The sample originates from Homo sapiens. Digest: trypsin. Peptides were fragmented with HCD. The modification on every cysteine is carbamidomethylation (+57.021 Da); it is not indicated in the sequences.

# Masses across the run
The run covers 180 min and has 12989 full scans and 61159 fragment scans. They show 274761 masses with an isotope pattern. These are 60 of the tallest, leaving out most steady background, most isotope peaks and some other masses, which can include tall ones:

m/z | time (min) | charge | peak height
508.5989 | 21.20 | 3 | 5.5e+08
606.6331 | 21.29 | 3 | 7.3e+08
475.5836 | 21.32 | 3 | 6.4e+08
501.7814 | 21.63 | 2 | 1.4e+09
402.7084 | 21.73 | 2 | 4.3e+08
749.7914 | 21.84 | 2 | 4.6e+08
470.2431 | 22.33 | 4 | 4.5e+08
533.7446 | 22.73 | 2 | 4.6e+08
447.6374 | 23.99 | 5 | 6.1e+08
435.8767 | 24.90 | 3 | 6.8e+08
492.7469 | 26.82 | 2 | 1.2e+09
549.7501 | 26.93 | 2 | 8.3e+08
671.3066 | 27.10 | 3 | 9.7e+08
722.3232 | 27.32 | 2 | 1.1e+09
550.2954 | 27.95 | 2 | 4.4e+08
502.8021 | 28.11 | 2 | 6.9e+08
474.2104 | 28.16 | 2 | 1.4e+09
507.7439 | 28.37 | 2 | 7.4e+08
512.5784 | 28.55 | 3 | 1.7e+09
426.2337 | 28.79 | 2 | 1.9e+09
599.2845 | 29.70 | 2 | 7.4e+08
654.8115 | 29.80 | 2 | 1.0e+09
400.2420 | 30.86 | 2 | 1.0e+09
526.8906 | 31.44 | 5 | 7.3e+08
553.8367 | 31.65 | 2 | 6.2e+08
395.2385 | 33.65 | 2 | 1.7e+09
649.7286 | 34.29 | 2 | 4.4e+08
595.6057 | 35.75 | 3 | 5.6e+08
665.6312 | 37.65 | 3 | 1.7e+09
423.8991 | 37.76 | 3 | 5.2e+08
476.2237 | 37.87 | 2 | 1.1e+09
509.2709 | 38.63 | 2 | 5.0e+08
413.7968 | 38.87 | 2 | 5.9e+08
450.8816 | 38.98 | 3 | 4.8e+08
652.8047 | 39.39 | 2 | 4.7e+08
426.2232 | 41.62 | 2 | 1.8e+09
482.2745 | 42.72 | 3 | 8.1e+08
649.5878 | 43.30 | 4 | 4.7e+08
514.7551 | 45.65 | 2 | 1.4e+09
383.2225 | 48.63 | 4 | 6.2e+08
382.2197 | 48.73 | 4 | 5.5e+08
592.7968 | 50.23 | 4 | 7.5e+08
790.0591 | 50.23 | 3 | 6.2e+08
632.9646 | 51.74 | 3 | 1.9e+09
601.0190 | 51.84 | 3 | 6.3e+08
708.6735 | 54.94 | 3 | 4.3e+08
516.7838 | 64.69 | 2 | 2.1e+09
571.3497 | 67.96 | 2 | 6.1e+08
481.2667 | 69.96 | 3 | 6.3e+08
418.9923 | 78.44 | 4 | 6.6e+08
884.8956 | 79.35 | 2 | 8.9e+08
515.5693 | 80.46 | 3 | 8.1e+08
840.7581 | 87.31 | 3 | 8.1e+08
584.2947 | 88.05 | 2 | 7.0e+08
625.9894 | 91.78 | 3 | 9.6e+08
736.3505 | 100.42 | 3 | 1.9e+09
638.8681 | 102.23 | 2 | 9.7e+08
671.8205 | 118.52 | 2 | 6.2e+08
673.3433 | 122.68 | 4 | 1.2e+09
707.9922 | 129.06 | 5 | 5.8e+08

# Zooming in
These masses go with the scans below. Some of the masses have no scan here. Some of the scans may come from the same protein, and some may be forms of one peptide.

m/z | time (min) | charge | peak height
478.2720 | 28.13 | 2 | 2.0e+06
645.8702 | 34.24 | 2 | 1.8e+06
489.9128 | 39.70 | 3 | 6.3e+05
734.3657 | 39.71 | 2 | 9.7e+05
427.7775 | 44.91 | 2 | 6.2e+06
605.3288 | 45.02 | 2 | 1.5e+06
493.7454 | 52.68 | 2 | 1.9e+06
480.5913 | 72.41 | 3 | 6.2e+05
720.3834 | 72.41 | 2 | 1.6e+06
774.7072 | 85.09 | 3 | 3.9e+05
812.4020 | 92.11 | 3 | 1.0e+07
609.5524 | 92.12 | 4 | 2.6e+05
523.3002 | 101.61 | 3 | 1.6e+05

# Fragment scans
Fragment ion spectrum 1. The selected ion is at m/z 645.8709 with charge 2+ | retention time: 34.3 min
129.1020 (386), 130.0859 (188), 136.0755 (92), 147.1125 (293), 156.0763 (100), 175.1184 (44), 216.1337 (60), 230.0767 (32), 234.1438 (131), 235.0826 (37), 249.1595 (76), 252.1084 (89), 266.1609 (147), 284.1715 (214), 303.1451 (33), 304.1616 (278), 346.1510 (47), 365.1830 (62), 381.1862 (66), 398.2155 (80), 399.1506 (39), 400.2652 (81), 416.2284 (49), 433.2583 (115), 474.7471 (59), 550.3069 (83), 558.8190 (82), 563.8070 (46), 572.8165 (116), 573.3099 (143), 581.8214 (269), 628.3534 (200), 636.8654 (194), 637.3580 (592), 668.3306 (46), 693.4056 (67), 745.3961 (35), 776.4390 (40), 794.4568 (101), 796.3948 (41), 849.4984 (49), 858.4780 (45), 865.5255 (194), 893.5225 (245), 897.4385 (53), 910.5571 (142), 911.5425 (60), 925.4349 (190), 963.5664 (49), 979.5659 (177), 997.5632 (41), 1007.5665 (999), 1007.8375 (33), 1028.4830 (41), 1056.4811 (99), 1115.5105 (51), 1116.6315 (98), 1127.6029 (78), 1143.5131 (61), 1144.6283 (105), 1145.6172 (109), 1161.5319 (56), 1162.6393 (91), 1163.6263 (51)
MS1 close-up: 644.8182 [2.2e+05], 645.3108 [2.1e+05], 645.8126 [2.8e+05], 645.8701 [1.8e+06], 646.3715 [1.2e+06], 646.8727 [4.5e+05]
Rank 1: LYRIFTVNHK
Probability: 99%
Lower-ranked matches: none
Source protein: Complement C3 (C3, P01024)
Ion assignments:
| m/z | ion |
|---|---|
| 147.1125 | y1 |
| 284.1715 | y2 |
| 398.2155 | y3 |
| 745.3961 | y6 |
| 858.4780 | y7 |
| 433.2583 | b3 |
| 693.4056 | b5 |
| 794.4568 | b6 |
| 893.5225 | b7 |
| 1007.5665 | b8 |
| 1144.6283 | b9 |
| 572.8165 | b9(2+) |
| 129.1020 | y1-H2O |
| 130.0859 | y1-NH3 |
| 266.1609 | y2-H2O |
| 381.1862 | y3-NH3 |
| 997.5632 | y8-NH3 |
| 416.2284 | b3-NH3 |
| 776.4390 | b6-H2O |
| 1127.6029 | b9-NH3 |
| 563.8070 | b9-H2O(2+) |
| 249.1595 | a2 |
| 865.5255 | a7 |
| 979.5659 | a8 |
| 1116.6315 | a9 |
| 636.8654 | prec-H2O(2+) |
| 637.3580 | prec-NH3(2+) |
| 252.1084 | internal NH |
| 136.0755 | imm(Y) |

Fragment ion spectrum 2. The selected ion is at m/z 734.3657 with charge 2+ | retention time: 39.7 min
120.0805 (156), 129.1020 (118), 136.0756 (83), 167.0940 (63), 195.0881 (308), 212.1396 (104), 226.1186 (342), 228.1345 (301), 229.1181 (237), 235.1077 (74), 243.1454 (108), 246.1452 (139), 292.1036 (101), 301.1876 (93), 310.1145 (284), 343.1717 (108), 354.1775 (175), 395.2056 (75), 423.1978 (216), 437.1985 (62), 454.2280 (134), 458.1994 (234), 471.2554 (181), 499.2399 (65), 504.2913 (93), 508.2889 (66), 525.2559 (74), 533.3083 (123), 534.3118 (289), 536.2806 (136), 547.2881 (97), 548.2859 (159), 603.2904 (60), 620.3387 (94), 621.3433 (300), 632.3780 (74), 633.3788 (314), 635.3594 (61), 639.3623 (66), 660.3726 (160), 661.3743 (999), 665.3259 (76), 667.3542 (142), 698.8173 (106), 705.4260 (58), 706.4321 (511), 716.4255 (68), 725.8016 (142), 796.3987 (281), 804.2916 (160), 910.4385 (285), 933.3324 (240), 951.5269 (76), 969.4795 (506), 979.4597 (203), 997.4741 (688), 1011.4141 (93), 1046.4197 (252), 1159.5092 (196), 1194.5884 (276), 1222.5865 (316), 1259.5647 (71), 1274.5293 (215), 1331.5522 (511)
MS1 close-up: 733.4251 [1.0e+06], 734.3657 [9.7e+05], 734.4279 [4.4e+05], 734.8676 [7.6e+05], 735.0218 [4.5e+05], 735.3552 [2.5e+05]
Rank 1: IRAYYENSPQQV
Probability: 99%
Lower-ranked matches: none
Source protein: Complement C3 (C3, P01024)
Ion assignments:
| m/z | ion |
|---|---|
| 246.1452 | y2 |
| 471.2554 | y4 |
| 504.2913 | b4 |
| 667.3542 | b5 |
| 796.3987 | b6 |
| 910.4385 | b7 |
| 997.4741 | b8 |
| 499.2399 | b8(2+) |
| 1222.5865 | b10 |
| 228.1345 | y2-H2O |
| 229.1181 | y2-NH3 |
| 454.2280 | y4-NH3 |
| 979.4597 | b8-H2O |
| 639.3623 | a5 |
| 969.4795 | a8 |
| 1194.5884 | a10 |
| 354.1775 | internal PQQ |
| 136.0756 | imm(Y) |

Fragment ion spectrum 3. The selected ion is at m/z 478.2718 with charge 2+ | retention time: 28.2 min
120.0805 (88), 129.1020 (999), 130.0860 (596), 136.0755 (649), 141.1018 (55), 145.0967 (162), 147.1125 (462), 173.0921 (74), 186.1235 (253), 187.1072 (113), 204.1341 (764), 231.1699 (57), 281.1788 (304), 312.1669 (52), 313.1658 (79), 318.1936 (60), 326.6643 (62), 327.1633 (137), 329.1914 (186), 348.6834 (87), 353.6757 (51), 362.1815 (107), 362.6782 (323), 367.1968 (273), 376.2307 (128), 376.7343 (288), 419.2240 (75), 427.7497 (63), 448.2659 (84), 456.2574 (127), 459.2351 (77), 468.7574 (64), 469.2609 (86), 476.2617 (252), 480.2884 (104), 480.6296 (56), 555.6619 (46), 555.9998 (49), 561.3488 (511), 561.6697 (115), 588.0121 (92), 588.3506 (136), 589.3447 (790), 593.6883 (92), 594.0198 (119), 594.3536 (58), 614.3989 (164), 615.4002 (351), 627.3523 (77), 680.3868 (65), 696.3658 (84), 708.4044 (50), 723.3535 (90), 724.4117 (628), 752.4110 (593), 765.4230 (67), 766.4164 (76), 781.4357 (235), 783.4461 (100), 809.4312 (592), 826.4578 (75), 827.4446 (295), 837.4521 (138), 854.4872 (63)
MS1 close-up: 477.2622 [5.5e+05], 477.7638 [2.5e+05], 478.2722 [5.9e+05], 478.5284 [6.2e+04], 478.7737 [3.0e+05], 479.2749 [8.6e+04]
Rank 1: TARFLYGK
Probability: 99%
Lower-ranked matches: none
Source protein: Complement C3 (C3, P01024)
Ion assignments:
| m/z | ion |
|---|---|
| 147.1125 | y1 |
| 204.1341 | y2 |
| 367.1968 | y3 |
| 627.3523 | y5 |
| 783.4461 | y6 |
| 854.4872 | y7 |
| 427.7497 | y7(2+) |
| 173.0921 | b2 |
| 329.1914 | b3 |
| 476.2617 | b4 |
| 589.3447 | b5 |
| 752.4110 | b6 |
| 809.4312 | b7 |
| 129.1020 | y1-H2O |
| 130.0860 | y1-NH3 |
| 186.1235 | y2-H2O |
| 187.1072 | y2-NH3 |
| 766.4164 | y6-NH3 |
| 837.4521 | y7-NH3 |
| 312.1669 | b3-NH3 |
| 459.2351 | b4-NH3 |
| 145.0967 | a2 |
| 448.2659 | a4 |
| 561.3488 | a5 |
| 724.4117 | a6 |
| 781.4357 | a7 |
| 469.2609 | prec-H2O(2+) |
| 120.0805 | imm(F) |
| 136.0755 | imm(Y) |

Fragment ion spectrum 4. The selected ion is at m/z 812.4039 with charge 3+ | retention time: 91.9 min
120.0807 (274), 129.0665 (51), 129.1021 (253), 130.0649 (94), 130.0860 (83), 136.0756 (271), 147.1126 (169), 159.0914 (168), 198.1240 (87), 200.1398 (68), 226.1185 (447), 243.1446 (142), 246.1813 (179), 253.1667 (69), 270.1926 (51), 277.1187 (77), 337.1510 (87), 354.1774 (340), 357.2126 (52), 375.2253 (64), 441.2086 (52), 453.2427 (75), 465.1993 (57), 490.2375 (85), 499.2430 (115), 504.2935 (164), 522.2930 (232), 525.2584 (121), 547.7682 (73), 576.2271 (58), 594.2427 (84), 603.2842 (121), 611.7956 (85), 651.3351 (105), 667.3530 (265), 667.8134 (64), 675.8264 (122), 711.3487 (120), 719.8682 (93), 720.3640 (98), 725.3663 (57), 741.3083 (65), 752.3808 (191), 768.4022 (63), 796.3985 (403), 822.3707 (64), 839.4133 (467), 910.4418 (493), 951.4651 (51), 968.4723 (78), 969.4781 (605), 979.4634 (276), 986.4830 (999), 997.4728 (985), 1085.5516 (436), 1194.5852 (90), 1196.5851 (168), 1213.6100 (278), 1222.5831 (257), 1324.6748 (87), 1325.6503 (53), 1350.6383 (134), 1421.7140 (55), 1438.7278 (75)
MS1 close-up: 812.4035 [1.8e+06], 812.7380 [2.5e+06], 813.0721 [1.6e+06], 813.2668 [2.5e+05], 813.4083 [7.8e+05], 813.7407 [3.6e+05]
Compared with scan 2, this peptide measures about 967.47 Da heavier. Recurring here: scan 2's b4, b5, b6, b7, b8, b8(2+) and b10. Shifted by that mass: scan 2's y2 to 1213.6100 (y10 here), y4 to 1438.7278 (y12 here).
Rank 1: IRAYYENSPQQVFSTEFEVK
Probability: 99%
Lower-ranked matches: none
Source protein: Complement C3 (C3, P01024)
Ion assignments:
| m/z | ion |
|---|---|
| 147.1126 | y1 |
| 246.1813 | y2 |
| 375.2253 | y3 |
| 522.2930 | y4 |
| 651.3351 | y5 |
| 752.3808 | y6 |
| 839.4133 | y7 |
| 986.4830 | y8 |
| 1085.5516 | y9 |
| 1213.6100 | y10 |
| 1438.7278 | y12 |
| 719.8682 | y12(2+) |
| 270.1926 | b2 |
| 504.2935 | b4 |
| 667.3530 | b5 |
| 796.3985 | b6 |
| 910.4418 | b7 |
| 997.4728 | b8 |
| 499.2430 | b8(2+) |
| 547.7682 | b9(2+) |
| 1222.5831 | b10 |
| 611.7956 | b10(2+) |
| 1350.6383 | b11 |
| 675.8264 | b11(2+) |
| 725.3663 | b12(2+) |
| 129.1021 | y1-H2O |
| 130.0860 | y1-NH3 |
| 357.2126 | y3-H2O |
| 968.4723 | y8-H2O |
| 1196.5851 | y10-NH3 |
| 711.3487 | y12-NH3(2+) |
| 253.1667 | b2-NH3 |
| 979.4634 | b8-H2O |
| 490.2375 | b8-H2O(2+) |
| 603.2842 | b10-NH3(2+) |
| 768.4022 | a6 |
| 969.4781 | a8 |
| 1194.5852 | a10 |
| 198.1240 | internal PQ-CO |
| 226.1185 | internal PQ |
| 277.1187 | internal EF |
| 354.1774 | internal PQQ |
| 441.2086 | internal SPQQ |
| 453.2427 | internal PQQV |
| 465.1993 | internal FSTE |
| 120.0807 | imm(F) |
| 136.0756 | imm(Y) |
| 720.3640 | y12(2+) iso1 |

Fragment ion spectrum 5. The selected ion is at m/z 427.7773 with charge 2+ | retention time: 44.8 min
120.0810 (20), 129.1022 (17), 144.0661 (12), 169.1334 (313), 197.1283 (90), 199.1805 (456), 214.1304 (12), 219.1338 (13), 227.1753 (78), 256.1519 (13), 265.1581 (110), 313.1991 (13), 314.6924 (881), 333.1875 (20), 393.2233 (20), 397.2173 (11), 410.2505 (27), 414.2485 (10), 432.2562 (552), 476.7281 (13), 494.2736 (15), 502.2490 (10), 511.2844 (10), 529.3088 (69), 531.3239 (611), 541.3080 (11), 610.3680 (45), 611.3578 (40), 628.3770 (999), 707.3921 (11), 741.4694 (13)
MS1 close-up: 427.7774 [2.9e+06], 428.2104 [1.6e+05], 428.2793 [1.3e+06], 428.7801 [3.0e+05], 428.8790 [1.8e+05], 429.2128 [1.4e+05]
Rank 1: LLPVGRTV
Probability: 99%
Lower-ranked matches: none
Source protein: Complement C3 (C3, P01024) (or a close relative)
Ion assignments:
| m/z | ion |
|---|---|
| 219.1338 | y2 |
| 432.2562 | y4 |
| 531.3239 | y5 |
| 628.3770 | y6 |
| 314.6924 | y6(2+) |
| 227.1753 | b2 |
| 414.2485 | y4-H2O |
| 610.3680 | y6-H2O |
| 199.1805 | a2 |
| 169.1334 | internal PV-CO |
| 197.1283 | internal PV |
| 214.1304 | internal GR |
| 313.1991 | internal VGR |
| 410.2505 | internal PVGR |

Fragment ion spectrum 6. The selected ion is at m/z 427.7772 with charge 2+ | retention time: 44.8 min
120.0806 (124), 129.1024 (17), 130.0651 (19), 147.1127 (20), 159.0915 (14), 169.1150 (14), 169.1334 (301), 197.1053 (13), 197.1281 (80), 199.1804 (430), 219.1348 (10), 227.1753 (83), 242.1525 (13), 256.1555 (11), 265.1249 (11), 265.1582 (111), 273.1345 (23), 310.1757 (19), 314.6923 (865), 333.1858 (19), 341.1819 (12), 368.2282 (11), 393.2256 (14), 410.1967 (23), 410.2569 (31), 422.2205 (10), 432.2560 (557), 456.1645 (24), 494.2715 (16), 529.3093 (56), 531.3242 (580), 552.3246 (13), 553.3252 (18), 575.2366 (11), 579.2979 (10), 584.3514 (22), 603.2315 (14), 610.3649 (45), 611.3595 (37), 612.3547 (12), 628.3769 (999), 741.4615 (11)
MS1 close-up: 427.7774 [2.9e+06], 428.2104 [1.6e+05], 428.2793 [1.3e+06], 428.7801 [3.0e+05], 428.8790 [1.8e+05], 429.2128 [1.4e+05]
Same precursor as scan 5 and at about the same time. Shared peaks include that scan's b2, y2, y4, y5, y6 and y6(2+).
Rank 1: LLPVGRTV
Probability: 99%
Lower-ranked matches: none
Source protein: Complement C3 (C3, P01024) (or a close relative)
Ion assignments:
| m/z | ion |
|---|---|
| 219.1348 | y2 |
| 432.2560 | y4 |
| 531.3242 | y5 |
| 628.3769 | y6 |
| 314.6923 | y6(2+) |
| 741.4615 | y7 |
| 227.1753 | b2 |
| 610.3649 | y6-H2O |
| 199.1804 | a2 |
| 169.1334 | internal PV-CO |
| 197.1281 | internal PV |

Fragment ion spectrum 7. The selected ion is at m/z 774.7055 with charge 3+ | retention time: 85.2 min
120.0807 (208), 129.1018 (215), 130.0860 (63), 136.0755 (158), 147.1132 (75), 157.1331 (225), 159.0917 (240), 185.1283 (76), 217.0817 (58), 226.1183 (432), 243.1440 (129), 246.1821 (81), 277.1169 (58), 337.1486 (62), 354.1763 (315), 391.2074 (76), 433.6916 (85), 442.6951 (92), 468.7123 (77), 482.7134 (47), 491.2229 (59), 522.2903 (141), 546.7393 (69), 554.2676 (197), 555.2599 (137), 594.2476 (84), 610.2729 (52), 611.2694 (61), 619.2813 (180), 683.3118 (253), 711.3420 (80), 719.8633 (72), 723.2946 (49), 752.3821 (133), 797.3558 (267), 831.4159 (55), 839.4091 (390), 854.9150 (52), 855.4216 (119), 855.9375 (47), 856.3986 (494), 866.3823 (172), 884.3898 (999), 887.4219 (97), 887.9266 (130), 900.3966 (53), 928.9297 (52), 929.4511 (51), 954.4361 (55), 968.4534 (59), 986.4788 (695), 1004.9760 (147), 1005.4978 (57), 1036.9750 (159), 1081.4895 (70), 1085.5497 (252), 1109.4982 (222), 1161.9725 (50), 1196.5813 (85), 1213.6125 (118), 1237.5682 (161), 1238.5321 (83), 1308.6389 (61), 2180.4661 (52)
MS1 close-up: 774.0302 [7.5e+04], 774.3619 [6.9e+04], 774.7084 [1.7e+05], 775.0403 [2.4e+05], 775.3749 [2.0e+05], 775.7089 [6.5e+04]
Relative to scan 4, this peptide measures about 113.10 Da lighter. Shared peaks include that scan's y2, y4, y6, y7, y8, y9, y10 and y12(2+). Moved by the same mass: scan 4's b4 to 391.2074 (b3 here), b5 to 554.2676 (b4 here), b6 to 683.3118 (b5 here), b7 to 797.3558 (b6 here), b8 to 884.3898 (b7 here).
Rank 1: RAYYENSPQQVFSTEFEVK
Probability: 99%
Lower-ranked matches: none
Source protein: Complement C3 (C3, P01024)
Ion assignments:
| m/z | ion |
|---|---|
| 147.1132 | y1 |
| 246.1821 | y2 |
| 522.2903 | y4 |
| 752.3821 | y6 |
| 839.4091 | y7 |
| 986.4788 | y8 |
| 1085.5497 | y9 |
| 1213.6125 | y10 |
| 719.8633 | y12(2+) |
| 391.2074 | b3 |
| 554.2676 | b4 |
| 683.3118 | b5 |
| 797.3558 | b6 |
| 884.3898 | b7 |
| 442.6951 | b7(2+) |
| 491.2229 | b8(2+) |
| 1109.4982 | b9 |
| 555.2599 | b9(2+) |
| 1237.5682 | b10 |
| 619.2813 | b10(2+) |
| 129.1018 | y1-H2O |
| 130.0860 | y1-NH3 |
| 1196.5813 | y10-NH3 |
| 711.3420 | y12-NH3(2+) |
| 866.3823 | b7-H2O |
| 433.6916 | b7-H2O(2+) |
| 482.7134 | b8-NH3(2+) |
| 546.7393 | b9-NH3(2+) |
| 610.2729 | b10-H2O(2+) |
| 856.3986 | a7 |
| 226.1183 | internal PQ |
| 277.1169 | internal EF |
| 354.1763 | internal PQQ |
| 120.0807 | imm(F) |
| 136.0755 | imm(Y) |

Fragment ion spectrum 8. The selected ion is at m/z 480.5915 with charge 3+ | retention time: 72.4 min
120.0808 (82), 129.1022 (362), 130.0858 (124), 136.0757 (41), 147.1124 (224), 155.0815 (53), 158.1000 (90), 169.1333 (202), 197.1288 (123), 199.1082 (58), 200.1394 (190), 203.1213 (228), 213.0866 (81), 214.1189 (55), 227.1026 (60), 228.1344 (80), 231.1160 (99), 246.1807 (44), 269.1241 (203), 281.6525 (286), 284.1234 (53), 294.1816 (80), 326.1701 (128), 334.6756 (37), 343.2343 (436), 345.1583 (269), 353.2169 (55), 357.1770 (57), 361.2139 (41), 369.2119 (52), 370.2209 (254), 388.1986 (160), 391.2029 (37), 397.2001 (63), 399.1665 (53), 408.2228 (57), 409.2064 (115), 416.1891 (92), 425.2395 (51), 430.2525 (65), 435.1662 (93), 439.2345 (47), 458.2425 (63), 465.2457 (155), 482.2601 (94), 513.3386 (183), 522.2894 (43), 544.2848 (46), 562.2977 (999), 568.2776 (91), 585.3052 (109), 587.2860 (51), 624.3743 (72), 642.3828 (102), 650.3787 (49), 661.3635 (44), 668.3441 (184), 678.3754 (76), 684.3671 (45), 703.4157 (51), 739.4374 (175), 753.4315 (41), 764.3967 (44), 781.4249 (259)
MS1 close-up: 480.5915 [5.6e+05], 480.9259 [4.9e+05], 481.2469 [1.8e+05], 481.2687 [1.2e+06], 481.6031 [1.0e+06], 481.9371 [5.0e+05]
Rank 1: MVNIENPEGIPVK
Probability: 99%
Lower-ranked matches: none
Source protein: Complement C3 (C3, P01024)
Ion assignments:
| m/z | ion |
|---|---|
| 147.1124 | y1 |
| 246.1807 | y2 |
| 343.2343 | y3 |
| 513.3386 | y5 |
| 642.3828 | y6 |
| 739.4374 | y7 |
| 370.2209 | y7(2+) |
| 231.1160 | b2 |
| 345.1583 | b3 |
| 458.2425 | b4 |
| 587.2860 | b5 |
| 129.1022 | y1-H2O |
| 130.0858 | y1-NH3 |
| 624.3743 | y6-H2O |
| 361.2139 | y7-H2O(2+) |
| 203.1213 | a2 |
| 284.1234 | internal PEG |
| 357.1770 | internal NIE |

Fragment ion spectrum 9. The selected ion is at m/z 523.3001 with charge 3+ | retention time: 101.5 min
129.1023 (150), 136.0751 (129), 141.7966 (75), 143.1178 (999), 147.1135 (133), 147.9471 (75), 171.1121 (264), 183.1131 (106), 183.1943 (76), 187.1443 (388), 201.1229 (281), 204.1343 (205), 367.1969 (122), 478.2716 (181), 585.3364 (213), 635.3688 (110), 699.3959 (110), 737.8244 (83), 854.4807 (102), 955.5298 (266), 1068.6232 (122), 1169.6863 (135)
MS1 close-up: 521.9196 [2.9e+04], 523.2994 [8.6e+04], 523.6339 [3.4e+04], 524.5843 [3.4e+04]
Against scan 3, this peptide measures about 612.35 Da heavier. Recurring here: that scan's y1, y2, y3 and y7.
Rank 1: GLEVTITARFLYGK
Probability: 99%
Lower-ranked matches: none
Source protein: Complement C3 (C3, P01024)
Ion assignments:
| m/z | ion |
|---|---|
| 147.1135 | y1 |
| 204.1343 | y2 |
| 367.1969 | y3 |
| 854.4807 | y7 |
| 955.5298 | y8 |
| 478.2716 | y8(2+) |
| 1068.6232 | y9 |
| 1169.6863 | y10 |
| 585.3364 | y10(2+) |
| 699.3959 | y12(2+) |
| 171.1121 | b2 |
| 129.1023 | y1-H2O |
| 143.1178 | a2 |
| 183.1131 | internal VT-H2O |
| 201.1229 | internal VT |
| 136.0751 | imm(Y) |

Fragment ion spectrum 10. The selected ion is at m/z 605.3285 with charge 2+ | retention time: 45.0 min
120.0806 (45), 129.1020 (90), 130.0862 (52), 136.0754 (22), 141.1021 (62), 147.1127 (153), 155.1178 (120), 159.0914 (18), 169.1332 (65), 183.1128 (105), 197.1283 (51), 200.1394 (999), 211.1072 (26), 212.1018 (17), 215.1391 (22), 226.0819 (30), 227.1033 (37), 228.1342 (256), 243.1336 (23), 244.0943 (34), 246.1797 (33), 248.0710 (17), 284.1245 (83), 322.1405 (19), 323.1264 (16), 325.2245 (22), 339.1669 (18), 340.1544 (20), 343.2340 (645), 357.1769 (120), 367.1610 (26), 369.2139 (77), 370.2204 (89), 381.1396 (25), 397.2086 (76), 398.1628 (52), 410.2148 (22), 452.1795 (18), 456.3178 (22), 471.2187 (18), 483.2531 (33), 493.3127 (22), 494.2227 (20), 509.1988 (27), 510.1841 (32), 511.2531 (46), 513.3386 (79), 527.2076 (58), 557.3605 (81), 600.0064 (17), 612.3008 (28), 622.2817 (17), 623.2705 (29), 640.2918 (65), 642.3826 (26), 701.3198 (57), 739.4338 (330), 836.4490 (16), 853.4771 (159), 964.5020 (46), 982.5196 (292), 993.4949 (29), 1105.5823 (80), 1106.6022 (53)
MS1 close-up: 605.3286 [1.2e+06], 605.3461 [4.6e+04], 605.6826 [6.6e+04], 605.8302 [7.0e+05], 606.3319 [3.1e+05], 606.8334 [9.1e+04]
Compared with scan 8, this peptide measures about 230.11 Da lighter. Recurring here: that scan's y1, y2, y3, y5, y6, y7 and y7(2+). Moved by the same mass: scan 8's b4 to 228.1342 (b2 here), b5 to 357.1769 (b3 here).
Rank 1: NIENPEGIPVK
Probability: 99%
Lower-ranked matches: none
Source protein: Complement C3 (C3, P01024)
Ion assignments:
| m/z | ion |
|---|---|
| 147.1127 | y1 |
| 246.1797 | y2 |
| 343.2340 | y3 |
| 456.3178 | y4 |
| 513.3386 | y5 |
| 642.3826 | y6 |
| 739.4338 | y7 |
| 370.2204 | y7(2+) |
| 853.4771 | y8 |
| 982.5196 | y9 |
| 228.1342 | b2 |
| 357.1769 | b3 |
| 471.2187 | b4 |
| 129.1020 | y1-H2O |
| 130.0862 | y1-NH3 |
| 325.2245 | y3-H2O |
| 836.4490 | y8-NH3 |
| 964.5020 | y9-H2O |
| 483.2531 | y9-NH3(2+) |
| 211.1072 | b2-NH3 |
| 339.1669 | b3-H2O |
| 200.1394 | a2 |
| 169.1332 | internal PV-CO |
| 197.1283 | internal PV |
| 212.1018 | internal NP |
| 215.1391 | internal IE-CO |
| 226.0819 | internal EN-H2O |
| 227.1033 | internal PE |
| 243.1336 | internal IE |
| 244.0943 | internal EN |
| 284.1245 | internal PEG |
| 397.2086 | internal PEGI |

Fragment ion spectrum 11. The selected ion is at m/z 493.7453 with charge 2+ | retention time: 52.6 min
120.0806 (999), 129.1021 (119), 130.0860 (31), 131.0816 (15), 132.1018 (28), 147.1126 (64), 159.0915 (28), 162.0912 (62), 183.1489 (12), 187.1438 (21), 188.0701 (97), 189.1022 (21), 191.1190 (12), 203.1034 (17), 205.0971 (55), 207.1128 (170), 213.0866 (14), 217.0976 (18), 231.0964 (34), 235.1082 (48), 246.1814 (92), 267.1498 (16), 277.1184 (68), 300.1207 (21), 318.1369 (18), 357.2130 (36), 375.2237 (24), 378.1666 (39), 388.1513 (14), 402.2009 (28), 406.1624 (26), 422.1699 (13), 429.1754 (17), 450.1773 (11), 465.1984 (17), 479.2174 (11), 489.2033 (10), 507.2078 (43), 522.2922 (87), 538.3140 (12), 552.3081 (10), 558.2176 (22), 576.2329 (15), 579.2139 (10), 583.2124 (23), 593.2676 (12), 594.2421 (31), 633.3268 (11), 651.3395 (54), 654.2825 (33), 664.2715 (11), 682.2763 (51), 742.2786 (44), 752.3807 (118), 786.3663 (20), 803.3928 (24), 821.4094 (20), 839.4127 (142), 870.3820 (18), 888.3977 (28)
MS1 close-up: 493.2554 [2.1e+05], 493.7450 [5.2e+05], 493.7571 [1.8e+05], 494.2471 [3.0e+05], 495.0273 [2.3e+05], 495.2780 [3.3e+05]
Against scan 7, this peptide measures about 1335.62 Da lighter. The peaks in common include that scan's y1, y2, y4, y6 and y7.
Rank 1: FSTEFEVK
Probability: 99%
Lower-ranked matches: none
Source protein: Complement C3 (C3, P01024)
Ion assignments:
| m/z | ion |
|---|---|
| 147.1126 | y1 |
| 246.1814 | y2 |
| 375.2237 | y3 |
| 522.2922 | y4 |
| 651.3395 | y5 |
| 752.3807 | y6 |
| 839.4127 | y7 |
| 235.1082 | b2 |
| 465.1984 | b4 |
| 129.1021 | y1-H2O |
| 130.0860 | y1-NH3 |
| 357.2130 | y3-H2O |
| 633.3268 | y5-H2O |
| 821.4094 | y7-H2O |
| 217.0976 | b2-H2O |
| 207.1128 | a2 |
| 203.1034 | internal TE-CO |
| 213.0866 | internal TE-H2O |
| 231.0964 | internal TE |
| 277.1184 | internal EF |
| 378.1666 | internal TEF |
| 388.1513 | internal EFE-H2O |
| 406.1624 | internal EFE |
| 507.2078 | internal TEFE |
| 120.0806 | imm(F) |

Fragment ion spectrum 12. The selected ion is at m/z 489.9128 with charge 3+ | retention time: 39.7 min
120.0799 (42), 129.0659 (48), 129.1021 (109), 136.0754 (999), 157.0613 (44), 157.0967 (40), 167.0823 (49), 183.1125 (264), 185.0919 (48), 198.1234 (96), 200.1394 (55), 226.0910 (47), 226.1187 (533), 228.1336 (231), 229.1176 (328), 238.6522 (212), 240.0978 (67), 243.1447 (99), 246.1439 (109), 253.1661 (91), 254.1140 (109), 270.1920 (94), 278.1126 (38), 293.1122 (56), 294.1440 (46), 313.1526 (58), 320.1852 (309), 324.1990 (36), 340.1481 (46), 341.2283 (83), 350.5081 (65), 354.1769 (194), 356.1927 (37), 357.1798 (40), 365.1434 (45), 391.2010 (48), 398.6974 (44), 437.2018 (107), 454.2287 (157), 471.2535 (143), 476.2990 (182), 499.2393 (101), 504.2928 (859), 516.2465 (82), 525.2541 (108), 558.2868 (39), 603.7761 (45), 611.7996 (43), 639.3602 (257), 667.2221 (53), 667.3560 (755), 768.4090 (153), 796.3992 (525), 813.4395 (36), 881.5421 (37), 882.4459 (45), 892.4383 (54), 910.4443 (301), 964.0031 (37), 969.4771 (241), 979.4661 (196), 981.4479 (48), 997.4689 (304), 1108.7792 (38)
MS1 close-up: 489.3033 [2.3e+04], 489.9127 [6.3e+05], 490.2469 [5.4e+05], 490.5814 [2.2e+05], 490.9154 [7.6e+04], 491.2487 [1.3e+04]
Same neutral mass as scan 2, in a different charge state and at about the same time. Shared peaks include scan 2's b4, b5, b6, b7, b8, b8(2+), y2 and y4.
Rank 1: IRAYYENSPQQV
Probability: 99%
Lower-ranked matches: none
Source protein: Complement C3 (C3, P01024)
Ion assignments:
| m/z | ion |
|---|---|
| 246.1439 | y2 |
| 471.2535 | y4 |
| 558.2868 | y5 |
| 270.1920 | b2 |
| 341.2283 | b3 |
| 504.2928 | b4 |
| 667.3560 | b5 |
| 796.3992 | b6 |
| 398.6974 | b6(2+) |
| 910.4443 | b7 |
| 997.4689 | b8 |
| 499.2393 | b8(2+) |
| 611.7996 | b10(2+) |
| 228.1336 | y2-H2O |
| 229.1176 | y2-NH3 |
| 356.1927 | y3-H2O |
| 357.1798 | y3-NH3 |
| 454.2287 | y4-NH3 |
| 253.1661 | b2-NH3 |
| 324.1990 | b3-NH3 |
| 892.4383 | b7-H2O |
| 979.4661 | b8-H2O |
| 476.2990 | a4 |
| 639.3602 | a5 |
| 882.4459 | a7 |
| 969.4771 | a8 |
| 157.0967 | internal SP-CO |
| 167.0823 | internal SP-H2O |
| 185.0919 | internal SP |
| 198.1234 | internal PQ-CO |
| 226.1187 | internal PQ |
| 293.1122 | internal YE |
| 313.1526 | internal SPQ |
| 354.1769 | internal PQQ |
| 136.0754 | imm(Y) |

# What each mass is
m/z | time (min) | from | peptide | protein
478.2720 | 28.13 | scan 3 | TARFLYGK | C3
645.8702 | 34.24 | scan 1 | LYRIFTVNHK | C3
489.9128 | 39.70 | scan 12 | IRAYYENSPQQV | C3
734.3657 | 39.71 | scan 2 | IRAYYENSPQQV | C3
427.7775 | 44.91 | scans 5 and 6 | LLPVGRTV | C3 (or a close relative)
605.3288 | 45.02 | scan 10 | NIENPEGIPVK | C3
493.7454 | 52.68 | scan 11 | FSTEFEVK | C3
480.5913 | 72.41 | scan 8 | MVNIENPEGIPVK | C3
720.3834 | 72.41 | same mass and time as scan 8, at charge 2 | MVNIENPEGIPVK | C3
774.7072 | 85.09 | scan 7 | RAYYENSPQQVFSTEFEVK | C3
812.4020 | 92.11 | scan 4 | IRAYYENSPQQVFSTEFEVK | C3
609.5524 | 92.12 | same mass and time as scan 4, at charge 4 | IRAYYENSPQQVFSTEFEVK | C3
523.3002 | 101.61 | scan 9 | GLEVTITARFLYGK | C3

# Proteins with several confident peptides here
- Scans 1, 2, 3, 4, 5, 6, 7, 8, 9, 10, 11 and 12: 10 peptides of Complement C3 (C3, P01024). These scans cover residues 146-176, 206-225 and 250-263 of its 1663 residues. 1 of the peptides could also come from a close relative.